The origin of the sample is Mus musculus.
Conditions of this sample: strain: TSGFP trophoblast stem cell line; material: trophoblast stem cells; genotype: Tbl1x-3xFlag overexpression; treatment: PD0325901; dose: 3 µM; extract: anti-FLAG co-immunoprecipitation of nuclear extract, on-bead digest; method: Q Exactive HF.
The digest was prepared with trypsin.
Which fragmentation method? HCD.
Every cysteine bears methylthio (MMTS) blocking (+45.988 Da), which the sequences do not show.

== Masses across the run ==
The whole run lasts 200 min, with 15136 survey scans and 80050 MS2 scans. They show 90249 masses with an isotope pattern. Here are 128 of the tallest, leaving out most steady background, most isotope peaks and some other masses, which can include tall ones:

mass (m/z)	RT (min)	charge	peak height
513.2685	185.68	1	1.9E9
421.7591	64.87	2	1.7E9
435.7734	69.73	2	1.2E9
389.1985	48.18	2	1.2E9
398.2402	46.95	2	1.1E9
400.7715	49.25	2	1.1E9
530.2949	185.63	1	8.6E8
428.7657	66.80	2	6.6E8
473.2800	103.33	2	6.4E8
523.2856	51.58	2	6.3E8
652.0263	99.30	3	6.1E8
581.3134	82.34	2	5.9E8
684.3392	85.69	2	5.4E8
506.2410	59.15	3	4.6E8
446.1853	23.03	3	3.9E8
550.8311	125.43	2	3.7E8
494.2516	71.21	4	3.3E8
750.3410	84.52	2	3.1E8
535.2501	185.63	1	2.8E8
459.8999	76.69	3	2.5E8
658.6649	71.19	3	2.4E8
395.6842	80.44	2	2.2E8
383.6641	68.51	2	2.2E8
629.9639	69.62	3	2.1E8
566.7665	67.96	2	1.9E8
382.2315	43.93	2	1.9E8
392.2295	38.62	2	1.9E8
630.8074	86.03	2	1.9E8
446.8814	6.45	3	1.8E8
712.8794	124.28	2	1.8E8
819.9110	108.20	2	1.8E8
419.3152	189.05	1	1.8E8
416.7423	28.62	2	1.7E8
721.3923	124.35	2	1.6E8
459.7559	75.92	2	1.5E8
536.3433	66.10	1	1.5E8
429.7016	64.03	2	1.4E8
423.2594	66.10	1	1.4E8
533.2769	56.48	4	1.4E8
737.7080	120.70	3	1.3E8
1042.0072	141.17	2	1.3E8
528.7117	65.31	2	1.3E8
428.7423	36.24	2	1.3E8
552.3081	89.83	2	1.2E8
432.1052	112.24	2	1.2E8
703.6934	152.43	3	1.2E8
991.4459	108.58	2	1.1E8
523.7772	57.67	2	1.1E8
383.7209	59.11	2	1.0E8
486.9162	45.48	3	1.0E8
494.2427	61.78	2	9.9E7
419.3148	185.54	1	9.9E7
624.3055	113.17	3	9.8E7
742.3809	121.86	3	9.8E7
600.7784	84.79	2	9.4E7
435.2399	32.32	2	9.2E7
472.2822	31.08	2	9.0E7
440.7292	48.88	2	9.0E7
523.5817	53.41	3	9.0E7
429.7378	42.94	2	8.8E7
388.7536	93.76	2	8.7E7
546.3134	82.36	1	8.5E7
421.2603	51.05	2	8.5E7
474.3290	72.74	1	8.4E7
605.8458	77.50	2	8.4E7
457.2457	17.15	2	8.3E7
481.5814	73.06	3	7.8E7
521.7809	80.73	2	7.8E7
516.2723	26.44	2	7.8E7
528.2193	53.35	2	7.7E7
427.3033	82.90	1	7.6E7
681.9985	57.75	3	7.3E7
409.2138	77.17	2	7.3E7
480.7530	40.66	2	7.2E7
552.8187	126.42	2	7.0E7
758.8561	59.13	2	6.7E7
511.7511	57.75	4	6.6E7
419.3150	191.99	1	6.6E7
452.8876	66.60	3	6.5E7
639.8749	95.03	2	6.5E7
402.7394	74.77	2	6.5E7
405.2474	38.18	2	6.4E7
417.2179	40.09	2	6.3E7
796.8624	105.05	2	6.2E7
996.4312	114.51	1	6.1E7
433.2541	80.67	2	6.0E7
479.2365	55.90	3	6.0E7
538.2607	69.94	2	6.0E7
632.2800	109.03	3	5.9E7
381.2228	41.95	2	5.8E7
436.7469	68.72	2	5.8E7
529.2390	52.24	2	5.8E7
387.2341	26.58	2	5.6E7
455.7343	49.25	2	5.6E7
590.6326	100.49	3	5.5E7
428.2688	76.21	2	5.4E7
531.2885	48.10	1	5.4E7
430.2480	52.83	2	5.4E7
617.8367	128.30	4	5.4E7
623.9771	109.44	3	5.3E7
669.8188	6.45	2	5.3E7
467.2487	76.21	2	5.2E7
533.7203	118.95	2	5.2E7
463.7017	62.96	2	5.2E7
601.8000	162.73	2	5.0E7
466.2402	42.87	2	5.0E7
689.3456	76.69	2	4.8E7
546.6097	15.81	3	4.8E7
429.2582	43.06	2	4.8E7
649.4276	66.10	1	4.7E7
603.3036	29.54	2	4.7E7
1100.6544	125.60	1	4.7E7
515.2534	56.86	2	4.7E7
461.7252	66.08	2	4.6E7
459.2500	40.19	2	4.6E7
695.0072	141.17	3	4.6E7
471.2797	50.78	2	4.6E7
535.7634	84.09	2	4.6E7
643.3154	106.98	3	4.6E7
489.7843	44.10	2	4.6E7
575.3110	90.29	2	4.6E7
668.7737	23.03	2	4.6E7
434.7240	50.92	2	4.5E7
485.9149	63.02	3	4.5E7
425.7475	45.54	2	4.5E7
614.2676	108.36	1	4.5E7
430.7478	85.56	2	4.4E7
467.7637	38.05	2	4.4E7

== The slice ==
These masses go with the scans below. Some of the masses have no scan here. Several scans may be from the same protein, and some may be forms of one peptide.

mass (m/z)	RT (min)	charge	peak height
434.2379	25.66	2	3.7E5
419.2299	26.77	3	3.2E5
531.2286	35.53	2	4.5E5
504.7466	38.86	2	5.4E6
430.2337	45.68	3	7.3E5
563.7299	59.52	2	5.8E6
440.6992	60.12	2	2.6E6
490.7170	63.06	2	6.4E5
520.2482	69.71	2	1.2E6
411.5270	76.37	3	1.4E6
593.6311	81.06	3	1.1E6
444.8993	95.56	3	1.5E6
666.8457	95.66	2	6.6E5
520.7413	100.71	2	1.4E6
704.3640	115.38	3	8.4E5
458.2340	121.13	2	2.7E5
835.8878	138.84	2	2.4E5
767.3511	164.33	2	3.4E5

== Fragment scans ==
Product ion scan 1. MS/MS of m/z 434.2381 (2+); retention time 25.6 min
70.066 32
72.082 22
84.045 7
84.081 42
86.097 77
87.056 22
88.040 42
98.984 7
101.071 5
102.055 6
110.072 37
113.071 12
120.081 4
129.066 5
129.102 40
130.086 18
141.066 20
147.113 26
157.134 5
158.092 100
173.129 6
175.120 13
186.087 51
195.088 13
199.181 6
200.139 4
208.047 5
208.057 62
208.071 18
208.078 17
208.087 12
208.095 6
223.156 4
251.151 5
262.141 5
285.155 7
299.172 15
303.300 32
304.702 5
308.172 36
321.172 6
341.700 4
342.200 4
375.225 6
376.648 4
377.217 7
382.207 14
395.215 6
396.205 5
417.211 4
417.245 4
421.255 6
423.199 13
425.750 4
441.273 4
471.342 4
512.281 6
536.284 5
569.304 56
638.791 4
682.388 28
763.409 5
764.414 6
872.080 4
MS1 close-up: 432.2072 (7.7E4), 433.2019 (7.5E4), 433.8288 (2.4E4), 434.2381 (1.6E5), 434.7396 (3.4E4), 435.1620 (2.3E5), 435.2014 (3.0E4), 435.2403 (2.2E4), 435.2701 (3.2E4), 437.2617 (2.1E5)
Candidate peptides:
#1 NALGHIDK - 99%
Source protein: Centrosomal protein of 170 kDa (Cep170, Q6A065)
Labelled peaks: 84.081 (Imm-K-NH3), 86.097 (Imm-L/I), 87.056 (a1), 88.040 (Imm-D), 110.072 (Imm-H), 129.102 (y1-H2O), 130.086 (y1-NH3), 147.113 (y1), 158.092 (a2), 186.087 (b2), 195.088 (int GH), 223.156 (int HI-CO), 251.151 (int HI), 262.141 (y2), 285.155 (y5++), 299.172 (b3), 308.172 (int LGH), 341.700 (y6++), 375.225 (y3), 377.217 (y7++), 421.255 (int LGHI), 423.199 (int GHID), 512.281 (y4), 569.304 (y5), 682.388 (y6)

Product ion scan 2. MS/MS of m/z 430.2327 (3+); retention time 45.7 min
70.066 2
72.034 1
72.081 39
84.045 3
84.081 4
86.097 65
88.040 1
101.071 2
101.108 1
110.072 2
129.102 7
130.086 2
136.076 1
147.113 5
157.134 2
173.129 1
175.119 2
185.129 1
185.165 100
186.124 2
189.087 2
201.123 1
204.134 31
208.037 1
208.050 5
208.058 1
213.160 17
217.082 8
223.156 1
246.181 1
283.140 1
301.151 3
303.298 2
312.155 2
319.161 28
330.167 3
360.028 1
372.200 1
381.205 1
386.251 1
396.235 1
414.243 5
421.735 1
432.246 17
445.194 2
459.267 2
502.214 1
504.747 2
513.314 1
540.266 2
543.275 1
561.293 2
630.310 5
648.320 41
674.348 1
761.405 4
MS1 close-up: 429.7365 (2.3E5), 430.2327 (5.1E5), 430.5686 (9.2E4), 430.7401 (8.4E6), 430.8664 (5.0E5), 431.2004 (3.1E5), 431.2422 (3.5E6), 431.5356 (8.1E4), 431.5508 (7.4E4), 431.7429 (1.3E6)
Candidate peptides:
#1 RGLSVDSAQEVK - 90%
Source protein: Transformation/transcription domain-associated protein (Trrap, Q80YV3)
Labelled peaks: 72.081 (Imm-V), 84.045 (Imm-E-H2O), 84.081 (Imm-K-NH3), 86.097 (Imm-L/I), 88.040 (Imm-D), 101.071 (Imm-Q), 101.108 (Imm-K), 129.102 (y1-H2O), 130.086 (y1-NH3), 147.113 (y1), 246.181 (y2), 386.251 (a4), 396.235 (b4-H2O), 414.243 (b4), 513.314 (b5)

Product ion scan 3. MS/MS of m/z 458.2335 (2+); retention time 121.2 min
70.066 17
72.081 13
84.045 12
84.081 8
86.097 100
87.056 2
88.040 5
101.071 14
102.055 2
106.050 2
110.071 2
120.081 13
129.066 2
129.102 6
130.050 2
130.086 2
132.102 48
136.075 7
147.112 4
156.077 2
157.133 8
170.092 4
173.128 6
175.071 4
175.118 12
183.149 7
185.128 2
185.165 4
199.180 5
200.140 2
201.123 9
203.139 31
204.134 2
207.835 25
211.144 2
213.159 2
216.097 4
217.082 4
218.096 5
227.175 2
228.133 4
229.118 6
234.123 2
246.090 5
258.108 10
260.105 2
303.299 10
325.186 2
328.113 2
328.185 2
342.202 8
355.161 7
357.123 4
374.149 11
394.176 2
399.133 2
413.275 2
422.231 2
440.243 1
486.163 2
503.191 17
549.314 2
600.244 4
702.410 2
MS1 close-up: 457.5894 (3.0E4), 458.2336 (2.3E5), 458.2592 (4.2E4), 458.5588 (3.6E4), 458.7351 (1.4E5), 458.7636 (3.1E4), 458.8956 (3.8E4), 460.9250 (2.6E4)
Candidate peptides:
#1 NMQEPIAL - 99%
Source protein: Coronin-1C (Coro1c, Q9WUM4)
Labelled peaks: 70.066 (Imm-P), 84.045 (Imm-E-H2O), 86.097 (Imm-L/I), 87.056 (a1), 101.071 (Imm-Q), 102.055 (Imm-E), 132.102 (y1), 183.149 (int PI-CO), 185.128 (y2-H2O), 203.139 (y2), 211.144 (int PI), 218.096 (a2), 246.090 (b2), 258.108 (int QE), 260.105 (int MQ), 355.161 (int QEP), 357.123 (b3-NH3), 374.149 (b3), 413.275 (y4), 486.163 (b4-NH3), 503.191 (b4), 600.244 (b5)

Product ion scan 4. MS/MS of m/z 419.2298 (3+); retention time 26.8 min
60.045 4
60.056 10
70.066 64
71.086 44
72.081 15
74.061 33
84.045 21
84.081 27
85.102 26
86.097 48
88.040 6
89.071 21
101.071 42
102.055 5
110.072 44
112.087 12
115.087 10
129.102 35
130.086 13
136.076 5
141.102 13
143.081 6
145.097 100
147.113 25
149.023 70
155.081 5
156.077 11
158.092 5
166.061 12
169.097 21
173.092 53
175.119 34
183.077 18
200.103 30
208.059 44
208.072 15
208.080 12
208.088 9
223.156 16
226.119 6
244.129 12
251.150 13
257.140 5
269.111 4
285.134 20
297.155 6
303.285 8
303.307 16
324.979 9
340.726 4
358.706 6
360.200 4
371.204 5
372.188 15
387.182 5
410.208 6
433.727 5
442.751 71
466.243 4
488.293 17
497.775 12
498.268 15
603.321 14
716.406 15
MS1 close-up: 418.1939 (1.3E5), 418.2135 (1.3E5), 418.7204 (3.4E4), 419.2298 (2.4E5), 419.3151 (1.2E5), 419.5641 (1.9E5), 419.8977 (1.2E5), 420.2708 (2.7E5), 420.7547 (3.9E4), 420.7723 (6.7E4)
Candidate peptides:
#1 TAAQPALDANRK - 99%
Source protein: BRCA1-A complex subunit RAP80 (Uimc1, Q5U5Q9)
Labelled peaks: 70.066 (Imm-P), 74.061 (y1++), 84.045 (Imm-Q-NH3), 84.081 (Imm-K-NH3), 86.097 (Imm-L/I), 88.040 (Imm-D), 101.071 (Imm-Q), 112.087 (Imm-R-NH3), 115.087 (int AA-CO), 129.102 (y1-H2O), 130.086 (y1-NH3), 141.102 (int PA-CO), 143.081 (int AA), 145.097 (a2), 147.113 (y1), 155.081 (b2-H2O), 169.097 (int PA), 173.092 (b2), 200.103 (int AQ), 226.119 (b3-H2O), 244.129 (b3), 297.155 (int AQP), 358.706 (y6++), 372.188 (b4), 442.751 (y8++), 488.293 (y4), 497.775 (y9-H2O++), 498.268 (y9-NH3++), 603.321 (y5), 716.406 (y6)

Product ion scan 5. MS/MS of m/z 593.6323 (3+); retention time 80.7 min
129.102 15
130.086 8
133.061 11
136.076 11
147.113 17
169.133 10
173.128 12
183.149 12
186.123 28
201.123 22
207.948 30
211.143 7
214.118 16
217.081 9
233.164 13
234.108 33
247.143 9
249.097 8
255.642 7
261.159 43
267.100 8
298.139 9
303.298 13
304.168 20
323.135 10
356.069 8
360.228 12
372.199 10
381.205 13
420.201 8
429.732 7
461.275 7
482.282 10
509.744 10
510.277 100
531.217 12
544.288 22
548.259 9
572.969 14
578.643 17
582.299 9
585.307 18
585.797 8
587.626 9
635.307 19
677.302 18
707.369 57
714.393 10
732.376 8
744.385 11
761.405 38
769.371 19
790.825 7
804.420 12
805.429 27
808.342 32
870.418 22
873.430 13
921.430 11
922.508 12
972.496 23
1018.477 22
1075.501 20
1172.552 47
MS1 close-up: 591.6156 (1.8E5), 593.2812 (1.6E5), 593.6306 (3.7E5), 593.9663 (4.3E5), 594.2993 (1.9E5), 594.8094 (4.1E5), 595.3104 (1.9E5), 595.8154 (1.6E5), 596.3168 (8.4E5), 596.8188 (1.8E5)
Candidate peptides: no confident match

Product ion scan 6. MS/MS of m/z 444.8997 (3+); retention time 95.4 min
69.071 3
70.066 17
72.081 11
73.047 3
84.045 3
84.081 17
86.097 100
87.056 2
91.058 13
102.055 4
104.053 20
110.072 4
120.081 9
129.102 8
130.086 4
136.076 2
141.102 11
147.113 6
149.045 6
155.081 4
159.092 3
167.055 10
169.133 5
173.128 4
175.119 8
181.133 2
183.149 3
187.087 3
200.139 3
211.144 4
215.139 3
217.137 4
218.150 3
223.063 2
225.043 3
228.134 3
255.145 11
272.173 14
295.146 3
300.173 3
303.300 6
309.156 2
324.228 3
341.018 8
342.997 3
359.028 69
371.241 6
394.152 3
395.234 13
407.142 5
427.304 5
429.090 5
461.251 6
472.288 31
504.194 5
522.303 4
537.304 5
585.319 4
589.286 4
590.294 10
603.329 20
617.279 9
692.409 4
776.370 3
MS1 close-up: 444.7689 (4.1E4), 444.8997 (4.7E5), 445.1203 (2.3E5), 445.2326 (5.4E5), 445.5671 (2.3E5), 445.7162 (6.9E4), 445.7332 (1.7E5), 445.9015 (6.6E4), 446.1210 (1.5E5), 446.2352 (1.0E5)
Candidate peptides:
#1 KCEPIIMTVPR - 99%
Source protein: Coronin-1C (Coro1c, Q9WUM4) (or a close relative)
Labelled peaks: 70.066 (Imm-P), 72.081 (Imm-V), 84.045 (Imm-E-H2O), 84.081 (Imm-K-NH3), 86.097 (Imm-L/I), 102.055 (Imm-E), 104.053 (Imm-M), 175.119 (y1), 183.149 (int PI-CO), 211.144 (int PI), 228.134 (y4-NH3++), 255.145 (y2-NH3), 272.173 (y2), 324.228 (int PII), 371.241 (y3), 407.142 (b3), 472.288 (y4), 504.194 (b4), 585.319 (y5-H2O), 589.286 (a5), 603.329 (y5), 617.279 (b5)

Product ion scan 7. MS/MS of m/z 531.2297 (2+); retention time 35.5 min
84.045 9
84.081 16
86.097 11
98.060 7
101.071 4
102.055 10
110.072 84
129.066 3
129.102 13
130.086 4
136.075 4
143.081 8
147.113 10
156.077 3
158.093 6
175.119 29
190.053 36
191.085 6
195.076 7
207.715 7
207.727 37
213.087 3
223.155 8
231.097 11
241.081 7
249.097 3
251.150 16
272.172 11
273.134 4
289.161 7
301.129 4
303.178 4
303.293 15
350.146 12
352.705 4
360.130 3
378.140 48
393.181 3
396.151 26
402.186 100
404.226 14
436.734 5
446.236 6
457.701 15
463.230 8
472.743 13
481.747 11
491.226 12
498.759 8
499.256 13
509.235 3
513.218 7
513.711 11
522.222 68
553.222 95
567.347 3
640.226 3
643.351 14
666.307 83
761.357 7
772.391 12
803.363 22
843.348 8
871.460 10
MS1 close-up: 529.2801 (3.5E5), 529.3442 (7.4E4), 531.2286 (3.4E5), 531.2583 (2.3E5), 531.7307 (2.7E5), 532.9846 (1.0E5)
Candidate peptides:
#1 EEHLCTQR - 99%
Source protein: Tropomyosin 3, related sequence 7 (Tpm3-rs7, D3Z2H9)
Labelled peaks: 84.045 (Imm-E-H2O), 86.097 (Imm-L/I), 101.071 (Imm-Q), 102.055 (a1), 110.072 (Imm-H), 158.093 (y1-NH3), 175.119 (y1), 223.155 (int HL-CO), 231.097 (a2), 241.081 (b2-H2O), 251.150 (int HL), 303.178 (y2), 378.140 (b3-H2O), 393.181 (y6-H2O++), 396.151 (b3), 402.186 (y6++), 404.226 (y3), 457.701 (y7-H2O++), 491.226 (b4-H2O), 509.235 (b4), 522.222 (precursor-H2O++), 553.222 (y4), 640.226 (b5-H2O), 666.307 (y5), 803.363 (y6)

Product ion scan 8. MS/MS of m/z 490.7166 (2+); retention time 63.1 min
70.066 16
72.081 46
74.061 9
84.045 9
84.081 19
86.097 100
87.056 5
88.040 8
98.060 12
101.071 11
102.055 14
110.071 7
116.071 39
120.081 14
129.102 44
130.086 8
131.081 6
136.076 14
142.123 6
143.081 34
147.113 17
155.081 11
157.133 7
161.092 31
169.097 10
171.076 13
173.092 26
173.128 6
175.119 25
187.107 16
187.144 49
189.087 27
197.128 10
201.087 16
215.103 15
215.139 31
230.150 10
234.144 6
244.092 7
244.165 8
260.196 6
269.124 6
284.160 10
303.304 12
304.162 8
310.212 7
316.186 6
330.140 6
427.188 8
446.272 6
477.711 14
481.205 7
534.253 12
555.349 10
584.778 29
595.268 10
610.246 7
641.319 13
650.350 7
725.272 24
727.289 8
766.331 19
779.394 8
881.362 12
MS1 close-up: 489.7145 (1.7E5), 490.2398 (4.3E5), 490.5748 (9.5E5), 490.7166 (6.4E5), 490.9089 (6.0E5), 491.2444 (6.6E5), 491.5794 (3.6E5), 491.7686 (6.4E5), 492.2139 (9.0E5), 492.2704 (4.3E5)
Candidate peptides:
#1 VDGNCTGLR - 99%
Source protein: Pancreatic alpha-amylase 2a5 (Amy2a5, P00688)
Labelled peaks: 72.081 (Imm-V), 74.061 (Imm-T), 86.097 (Imm-L/I), 87.056 (Imm-N), 88.040 (Imm-D), 175.119 (y1), 187.107 (a2), 215.103 (b2), 446.272 (y4), 595.268 (y5), 766.331 (y7), 881.362 (y8)

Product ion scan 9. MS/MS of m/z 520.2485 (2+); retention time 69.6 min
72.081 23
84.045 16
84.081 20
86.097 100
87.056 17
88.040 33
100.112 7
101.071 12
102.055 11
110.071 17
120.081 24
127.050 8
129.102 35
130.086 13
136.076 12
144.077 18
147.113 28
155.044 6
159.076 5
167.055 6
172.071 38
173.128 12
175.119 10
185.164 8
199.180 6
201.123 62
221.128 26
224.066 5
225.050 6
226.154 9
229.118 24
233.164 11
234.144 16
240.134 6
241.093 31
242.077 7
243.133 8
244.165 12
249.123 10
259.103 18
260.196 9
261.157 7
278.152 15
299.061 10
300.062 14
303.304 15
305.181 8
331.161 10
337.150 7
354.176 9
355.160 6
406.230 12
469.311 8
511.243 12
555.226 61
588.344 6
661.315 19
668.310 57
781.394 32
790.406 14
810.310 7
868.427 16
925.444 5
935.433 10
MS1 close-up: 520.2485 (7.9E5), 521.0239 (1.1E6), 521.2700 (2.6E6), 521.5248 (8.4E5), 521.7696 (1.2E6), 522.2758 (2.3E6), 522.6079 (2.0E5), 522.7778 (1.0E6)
Candidate peptides:
#1 NGSLICTASK - 99%
Source protein: Coronin-1C (Coro1c, Q9WUM4)
Labelled peaks: 84.081 (Imm-K-NH3), 86.097 (Imm-L/I), 87.056 (a1), 129.102 (y1-H2O), 130.086 (y1-NH3), 144.077 (a2), 147.113 (y1), 155.044 (b2-NH3), 159.076 (int AS), 172.071 (b2), 173.128 (int SL-CO), 201.123 (int SL), 234.144 (y2), 241.093 (b3-H2O), 242.077 (b3-NH3), 259.103 (b3), 305.181 (y3), 354.176 (b4-H2O), 355.160 (b4-NH3), 406.230 (y4), 511.243 (precursor-H2O++), 555.226 (y5), 668.310 (y6), 781.394 (y7), 868.427 (y8), 925.444 (y9)

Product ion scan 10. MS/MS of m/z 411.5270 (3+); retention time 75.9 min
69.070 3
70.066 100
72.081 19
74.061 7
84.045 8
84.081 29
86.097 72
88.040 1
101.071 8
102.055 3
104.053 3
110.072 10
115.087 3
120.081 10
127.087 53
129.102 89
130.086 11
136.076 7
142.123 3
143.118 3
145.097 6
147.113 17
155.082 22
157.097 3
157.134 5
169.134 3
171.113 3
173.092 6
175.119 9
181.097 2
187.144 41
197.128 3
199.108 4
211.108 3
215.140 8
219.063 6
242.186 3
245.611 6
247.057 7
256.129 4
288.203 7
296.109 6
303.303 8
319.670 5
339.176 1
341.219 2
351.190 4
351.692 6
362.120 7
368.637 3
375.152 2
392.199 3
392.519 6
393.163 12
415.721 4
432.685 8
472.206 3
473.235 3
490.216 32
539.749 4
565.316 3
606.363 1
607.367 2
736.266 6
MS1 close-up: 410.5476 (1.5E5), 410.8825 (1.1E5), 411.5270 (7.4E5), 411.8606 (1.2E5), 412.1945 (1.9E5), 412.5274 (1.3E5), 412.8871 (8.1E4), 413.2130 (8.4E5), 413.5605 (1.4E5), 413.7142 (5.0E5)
Candidate peptides:
#1 GPTIKPCPPCK - 99%
Source protein: Igh protein (Igh, Q6PJA7) (or a close relative)
Labelled peaks: 70.066 (Imm-P), 74.061 (y1++), 84.081 (Imm-K-NH3), 86.097 (Imm-L/I), 127.087 (a2), 129.102 (y1-H2O), 130.086 (y1-NH3), 147.113 (y1), 155.082 (b2), 171.113 (int PT-CO), 181.097 (int PT-H2O), 187.144 (int TI-CO), 197.128 (int TI-H2O), 199.108 (int PT), 215.140 (int TI), 219.063 (int PC-CO), 242.186 (int IK), 245.611 (y4++), 247.057 (int PC), 256.129 (b3), 296.109 (y2), 368.637 (y6++), 375.152 (y3-H2O), 392.519 (y10+++), 393.163 (y3), 432.685 (y7++), 472.206 (y4-H2O), 490.216 (y4), 539.749 (y9++), 736.266 (y6)

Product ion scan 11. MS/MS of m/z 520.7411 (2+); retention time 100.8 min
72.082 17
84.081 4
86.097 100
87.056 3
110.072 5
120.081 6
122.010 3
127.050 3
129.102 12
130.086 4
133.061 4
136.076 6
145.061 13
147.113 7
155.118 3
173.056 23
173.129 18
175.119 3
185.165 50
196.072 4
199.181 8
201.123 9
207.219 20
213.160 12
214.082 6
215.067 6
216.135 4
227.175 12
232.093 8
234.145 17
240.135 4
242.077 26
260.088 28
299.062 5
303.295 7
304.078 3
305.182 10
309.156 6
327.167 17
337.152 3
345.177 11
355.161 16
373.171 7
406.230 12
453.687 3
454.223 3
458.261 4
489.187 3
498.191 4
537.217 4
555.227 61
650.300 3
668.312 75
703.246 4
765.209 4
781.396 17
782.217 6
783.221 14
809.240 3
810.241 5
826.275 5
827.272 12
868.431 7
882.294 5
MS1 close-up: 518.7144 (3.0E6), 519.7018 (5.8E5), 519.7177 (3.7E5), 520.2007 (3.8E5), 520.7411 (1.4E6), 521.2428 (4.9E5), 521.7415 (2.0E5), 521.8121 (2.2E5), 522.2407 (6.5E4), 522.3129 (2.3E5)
Compared with scan 9, the neutral mass is about 0.99 Da heavier. Recurring here: scan 9's y1, y2, y3, y4, y5, y6, y7 and y8. Shifted by that mass: that scan's b2 to 173.056, b3 to 260.088.
Candidate peptides:
#1 N[Deamidated]GSLICTASK - 99%
Source protein: Coronin-1C (Coro1c, Q9WUM4)
Labelled peaks: 84.081 (Imm-K-NH3), 86.097 (Imm-L/I), 129.102 (y1-H2O), 130.086 (y1-NH3), 145.061 (a2), 147.113 (y1), 173.056 (b2), 173.129 (int SL-CO), 199.181 (int LI-CO), 201.123 (int SL), 216.135 (y2-H2O), 227.175 (int LI), 232.093 (a3), 234.145 (y2), 242.077 (b3-H2O), 260.088 (b3), 305.182 (y3), 345.177 (a4), 355.161 (b4-H2O), 373.171 (b4), 406.230 (y4), 454.223 (y9-H2O++), 537.217 (y5-H2O), 555.227 (y5), 650.300 (y6-H2O), 668.312 (y6), 781.396 (y7), 868.431 (y8)

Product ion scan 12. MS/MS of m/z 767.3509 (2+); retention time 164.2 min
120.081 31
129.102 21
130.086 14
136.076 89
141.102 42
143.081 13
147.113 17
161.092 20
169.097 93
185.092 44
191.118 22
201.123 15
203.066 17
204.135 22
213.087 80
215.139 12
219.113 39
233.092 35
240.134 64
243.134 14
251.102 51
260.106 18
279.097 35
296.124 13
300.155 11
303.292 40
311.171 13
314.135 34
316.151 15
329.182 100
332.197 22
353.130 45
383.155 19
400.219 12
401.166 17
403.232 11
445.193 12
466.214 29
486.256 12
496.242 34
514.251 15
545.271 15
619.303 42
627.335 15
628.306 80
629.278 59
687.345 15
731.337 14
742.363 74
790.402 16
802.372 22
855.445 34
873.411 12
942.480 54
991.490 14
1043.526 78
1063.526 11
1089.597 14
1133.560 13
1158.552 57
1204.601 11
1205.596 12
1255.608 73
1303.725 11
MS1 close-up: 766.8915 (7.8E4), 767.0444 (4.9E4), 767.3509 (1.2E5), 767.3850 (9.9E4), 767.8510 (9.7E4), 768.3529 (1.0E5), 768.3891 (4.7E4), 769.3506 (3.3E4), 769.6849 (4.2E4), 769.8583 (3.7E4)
Candidate peptides:
#1 YDPDTSIIYLCGK - 99%
Source protein: Coronin-1C (Coro1c, Q9WUM4)
Labelled peaks: 129.102 (y1-H2O), 130.086 (y1-NH3), 136.076 (Imm-Y), 147.113 (y1), 185.092 (int DP-CO), 201.123 (int SI), 204.135 (y2), 213.087 (int DP), 251.102 (a2), 279.097 (b2), 296.124 (int PDT-H2O), 314.135 (int PDT), 353.130 (y3), 401.166 (int PDTS), 466.214 (y4), 514.251 (int PDTSI), 619.303 (y11-H2O++), 627.335 (int PDTSII), 628.306 (y11++), 629.278 (y5), 742.363 (y6), 855.445 (y7), 942.480 (y8), 1043.526 (y9), 1158.552 (y10), 1255.608 (y11)

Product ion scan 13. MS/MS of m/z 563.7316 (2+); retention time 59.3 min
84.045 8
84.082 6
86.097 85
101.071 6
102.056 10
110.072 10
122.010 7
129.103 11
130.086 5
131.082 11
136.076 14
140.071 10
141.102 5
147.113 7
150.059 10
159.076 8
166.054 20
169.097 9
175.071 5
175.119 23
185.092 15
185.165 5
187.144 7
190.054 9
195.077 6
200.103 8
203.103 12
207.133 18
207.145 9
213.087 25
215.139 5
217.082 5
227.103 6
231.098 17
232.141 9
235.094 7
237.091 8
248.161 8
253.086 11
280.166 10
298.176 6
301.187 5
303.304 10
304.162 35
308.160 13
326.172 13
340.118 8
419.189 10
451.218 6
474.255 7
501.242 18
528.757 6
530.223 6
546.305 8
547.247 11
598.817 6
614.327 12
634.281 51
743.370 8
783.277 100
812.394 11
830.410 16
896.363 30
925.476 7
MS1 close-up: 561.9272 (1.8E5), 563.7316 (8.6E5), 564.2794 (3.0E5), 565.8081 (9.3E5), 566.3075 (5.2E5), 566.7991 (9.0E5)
Candidate peptides:
#1 ETICSQDER - 90%
Source protein: Coronin-1C (Coro1c, Q9WUM4)
Labelled peaks: 84.045 (Imm-E-H2O), 86.097 (Imm-L/I), 101.071 (Imm-Q), 102.056 (a1), 175.119 (y1), 187.144 (int TI-CO), 203.103 (a2), 213.087 (b2-H2O), 215.139 (int TI), 231.098 (b2), 304.162 (y2), 326.172 (b3-H2O), 419.189 (y3), 530.223 (y4-NH3), 547.247 (y4), 634.281 (y5), 783.277 (y6), 896.363 (y7)

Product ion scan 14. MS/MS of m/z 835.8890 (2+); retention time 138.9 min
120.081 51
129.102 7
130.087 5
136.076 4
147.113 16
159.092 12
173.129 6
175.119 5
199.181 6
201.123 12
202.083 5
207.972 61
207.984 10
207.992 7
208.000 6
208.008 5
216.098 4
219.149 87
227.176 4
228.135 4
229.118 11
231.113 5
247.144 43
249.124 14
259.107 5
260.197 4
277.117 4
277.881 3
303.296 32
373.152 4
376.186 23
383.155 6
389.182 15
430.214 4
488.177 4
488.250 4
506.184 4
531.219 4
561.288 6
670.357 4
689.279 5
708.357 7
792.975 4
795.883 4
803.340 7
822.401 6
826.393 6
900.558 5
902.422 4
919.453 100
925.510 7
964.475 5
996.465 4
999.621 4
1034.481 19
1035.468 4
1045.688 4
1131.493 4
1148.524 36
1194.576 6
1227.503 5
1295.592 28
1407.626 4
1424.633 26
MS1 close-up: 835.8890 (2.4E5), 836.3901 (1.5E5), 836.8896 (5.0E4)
Candidate peptides:
#1 FVEFNDPNFGDELK - 99%
Source protein: Transformation/transcription domain-associated protein (Trrap, Q80YV3)
Labelled peaks: 120.081 (Imm-F), 129.102 (y1-H2O), 130.087 (y1-NH3), 147.113 (y1), 201.123 (int VE-CO), 219.149 (a2), 229.118 (int VE), 247.144 (b2), 249.124 (int EF-CO), 259.107 (int EF-H2O), 260.197 (y2), 277.117 (int EF), 376.186 (b3), 531.219 (int PNFGD), 561.288 (y5), 708.357 (y6), 822.401 (y7), 902.422 (y8-NH3), 919.453 (y8), 1034.481 (y9), 1131.493 (y10-NH3), 1148.524 (y10), 1295.592 (y11), 1424.633 (y12)

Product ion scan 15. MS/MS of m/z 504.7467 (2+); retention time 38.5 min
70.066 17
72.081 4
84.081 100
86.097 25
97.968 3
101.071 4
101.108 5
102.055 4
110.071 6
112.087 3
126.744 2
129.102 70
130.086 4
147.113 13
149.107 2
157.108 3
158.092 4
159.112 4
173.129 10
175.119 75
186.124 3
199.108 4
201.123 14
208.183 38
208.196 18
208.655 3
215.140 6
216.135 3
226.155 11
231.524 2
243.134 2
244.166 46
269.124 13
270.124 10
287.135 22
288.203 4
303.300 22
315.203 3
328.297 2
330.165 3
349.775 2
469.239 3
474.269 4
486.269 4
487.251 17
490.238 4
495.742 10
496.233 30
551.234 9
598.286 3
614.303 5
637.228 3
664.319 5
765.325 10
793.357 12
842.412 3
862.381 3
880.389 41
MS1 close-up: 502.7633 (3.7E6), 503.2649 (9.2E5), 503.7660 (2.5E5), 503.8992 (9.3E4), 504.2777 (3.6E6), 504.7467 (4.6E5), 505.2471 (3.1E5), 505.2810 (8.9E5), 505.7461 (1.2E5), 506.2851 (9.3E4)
Candidate peptides:
#1 KSELSCAPK - 99%
Source protein: Coronin-1C (Coro1c, Q9WUM4)
Labelled peaks: 70.066 (Imm-P), 84.081 (Imm-K-NH3), 86.097 (Imm-L/I), 101.108 (a1), 102.055 (Imm-E), 129.102 (y1-H2O), 130.086 (y1-NH3), 147.113 (y1), 199.108 (b2-NH3), 216.135 (b2), 226.155 (y2-H2O), 244.166 (y2), 315.203 (y3), 330.165 (int SEL), 495.742 (precursor-H2O++), 496.233 (precursor-NH3++), 551.234 (y5), 664.319 (y6), 765.325 (b7), 793.357 (y7), 862.381 (b8), 880.389 (y8)

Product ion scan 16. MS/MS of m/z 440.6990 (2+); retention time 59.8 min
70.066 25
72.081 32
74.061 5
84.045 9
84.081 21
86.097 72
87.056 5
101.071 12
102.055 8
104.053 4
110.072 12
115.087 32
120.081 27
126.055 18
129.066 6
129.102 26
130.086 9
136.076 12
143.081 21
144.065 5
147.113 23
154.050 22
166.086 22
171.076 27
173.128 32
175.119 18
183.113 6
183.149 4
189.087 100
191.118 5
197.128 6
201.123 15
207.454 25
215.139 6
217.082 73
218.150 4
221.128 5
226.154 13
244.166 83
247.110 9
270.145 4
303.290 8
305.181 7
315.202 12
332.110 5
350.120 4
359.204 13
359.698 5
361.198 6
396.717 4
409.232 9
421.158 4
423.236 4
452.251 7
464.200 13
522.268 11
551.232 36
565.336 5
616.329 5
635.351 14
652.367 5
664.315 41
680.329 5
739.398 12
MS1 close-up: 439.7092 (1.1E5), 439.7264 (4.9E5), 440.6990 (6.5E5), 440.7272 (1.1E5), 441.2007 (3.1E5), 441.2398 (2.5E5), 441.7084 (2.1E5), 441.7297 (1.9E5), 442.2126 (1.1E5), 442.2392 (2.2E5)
Against scan 15, the neutral mass is about 128.10 Da lighter. Recurring here: that scan's y1, y2, y3, y5 and y6.
Candidate peptides:
#1 SELSCAPK - 99%
Source protein: Coronin-1C (Coro1c, Q9WUM4)
Labelled peaks: 70.066 (Imm-P), 84.045 (Imm-E-H2O), 84.081 (Imm-K-NH3), 86.097 (Imm-L/I), 102.055 (Imm-E), 129.102 (y1-H2O), 130.086 (y1-NH3), 147.113 (y1), 173.128 (int LS-CO), 183.113 (int LS-H2O), 189.087 (a2), 201.123 (int LS), 217.082 (b2), 226.154 (y2-H2O), 244.166 (y2), 315.202 (y3), 332.110 (int LSC-H2O), 350.120 (int LSC), 421.158 (int LSCA), 464.200 (y4), 551.232 (y5), 664.315 (y6)

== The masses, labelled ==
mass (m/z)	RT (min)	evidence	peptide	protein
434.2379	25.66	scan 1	NALGHIDK	Cep170
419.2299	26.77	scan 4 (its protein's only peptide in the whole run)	TAAQPALDANRK	Uimc1 (rests on one peptide)
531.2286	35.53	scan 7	EEHLCTQR	Tpm3-rs7
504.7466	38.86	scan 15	KSELSCAPK	Coro1c
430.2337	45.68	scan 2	RGLSVDSAQEVK	Trrap
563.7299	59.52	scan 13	ETICSQDER	Coro1c
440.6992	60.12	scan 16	SELSCAPK	Coro1c
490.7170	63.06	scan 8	VDGNCTGLR	Amy2a5
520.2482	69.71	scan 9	NGSLICTASK	Coro1c
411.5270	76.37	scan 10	GPTIKPCPPCK	Igh (or a close relative)
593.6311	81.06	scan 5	not assigned	-
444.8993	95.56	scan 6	KCEPIIMTVPR	Coro1c (or a close relative)
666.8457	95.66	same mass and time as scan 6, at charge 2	KCEPIIMTVPR	Coro1c (or a close relative)
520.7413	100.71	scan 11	N[Deamidated]GSLICTASK	Coro1c
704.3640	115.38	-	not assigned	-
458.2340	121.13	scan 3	NMQEPIAL	Coro1c
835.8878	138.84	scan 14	FVEFNDPNFGDELK	Trrap
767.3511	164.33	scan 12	YDPDTSIIYLCGK	Coro1c

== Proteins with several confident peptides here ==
- Scans 2 and 14: 2 peptides of Transformation/transcription domain-associated protein (Trrap, Q80YV3). These scans cover residues 456-469 and 746-757 of its 2565 residues.
- Scans 3, 6, 9, 11, 12, 13, 15 and 16: 7 peptides of Coronin-1C (Coro1c, Q9WUM4). These scans cover residues 185-194, 252-259, 273-285, 342-352, 419-427 and 453-461 of its 474 residues. 1 of the peptides could also come from a close relative.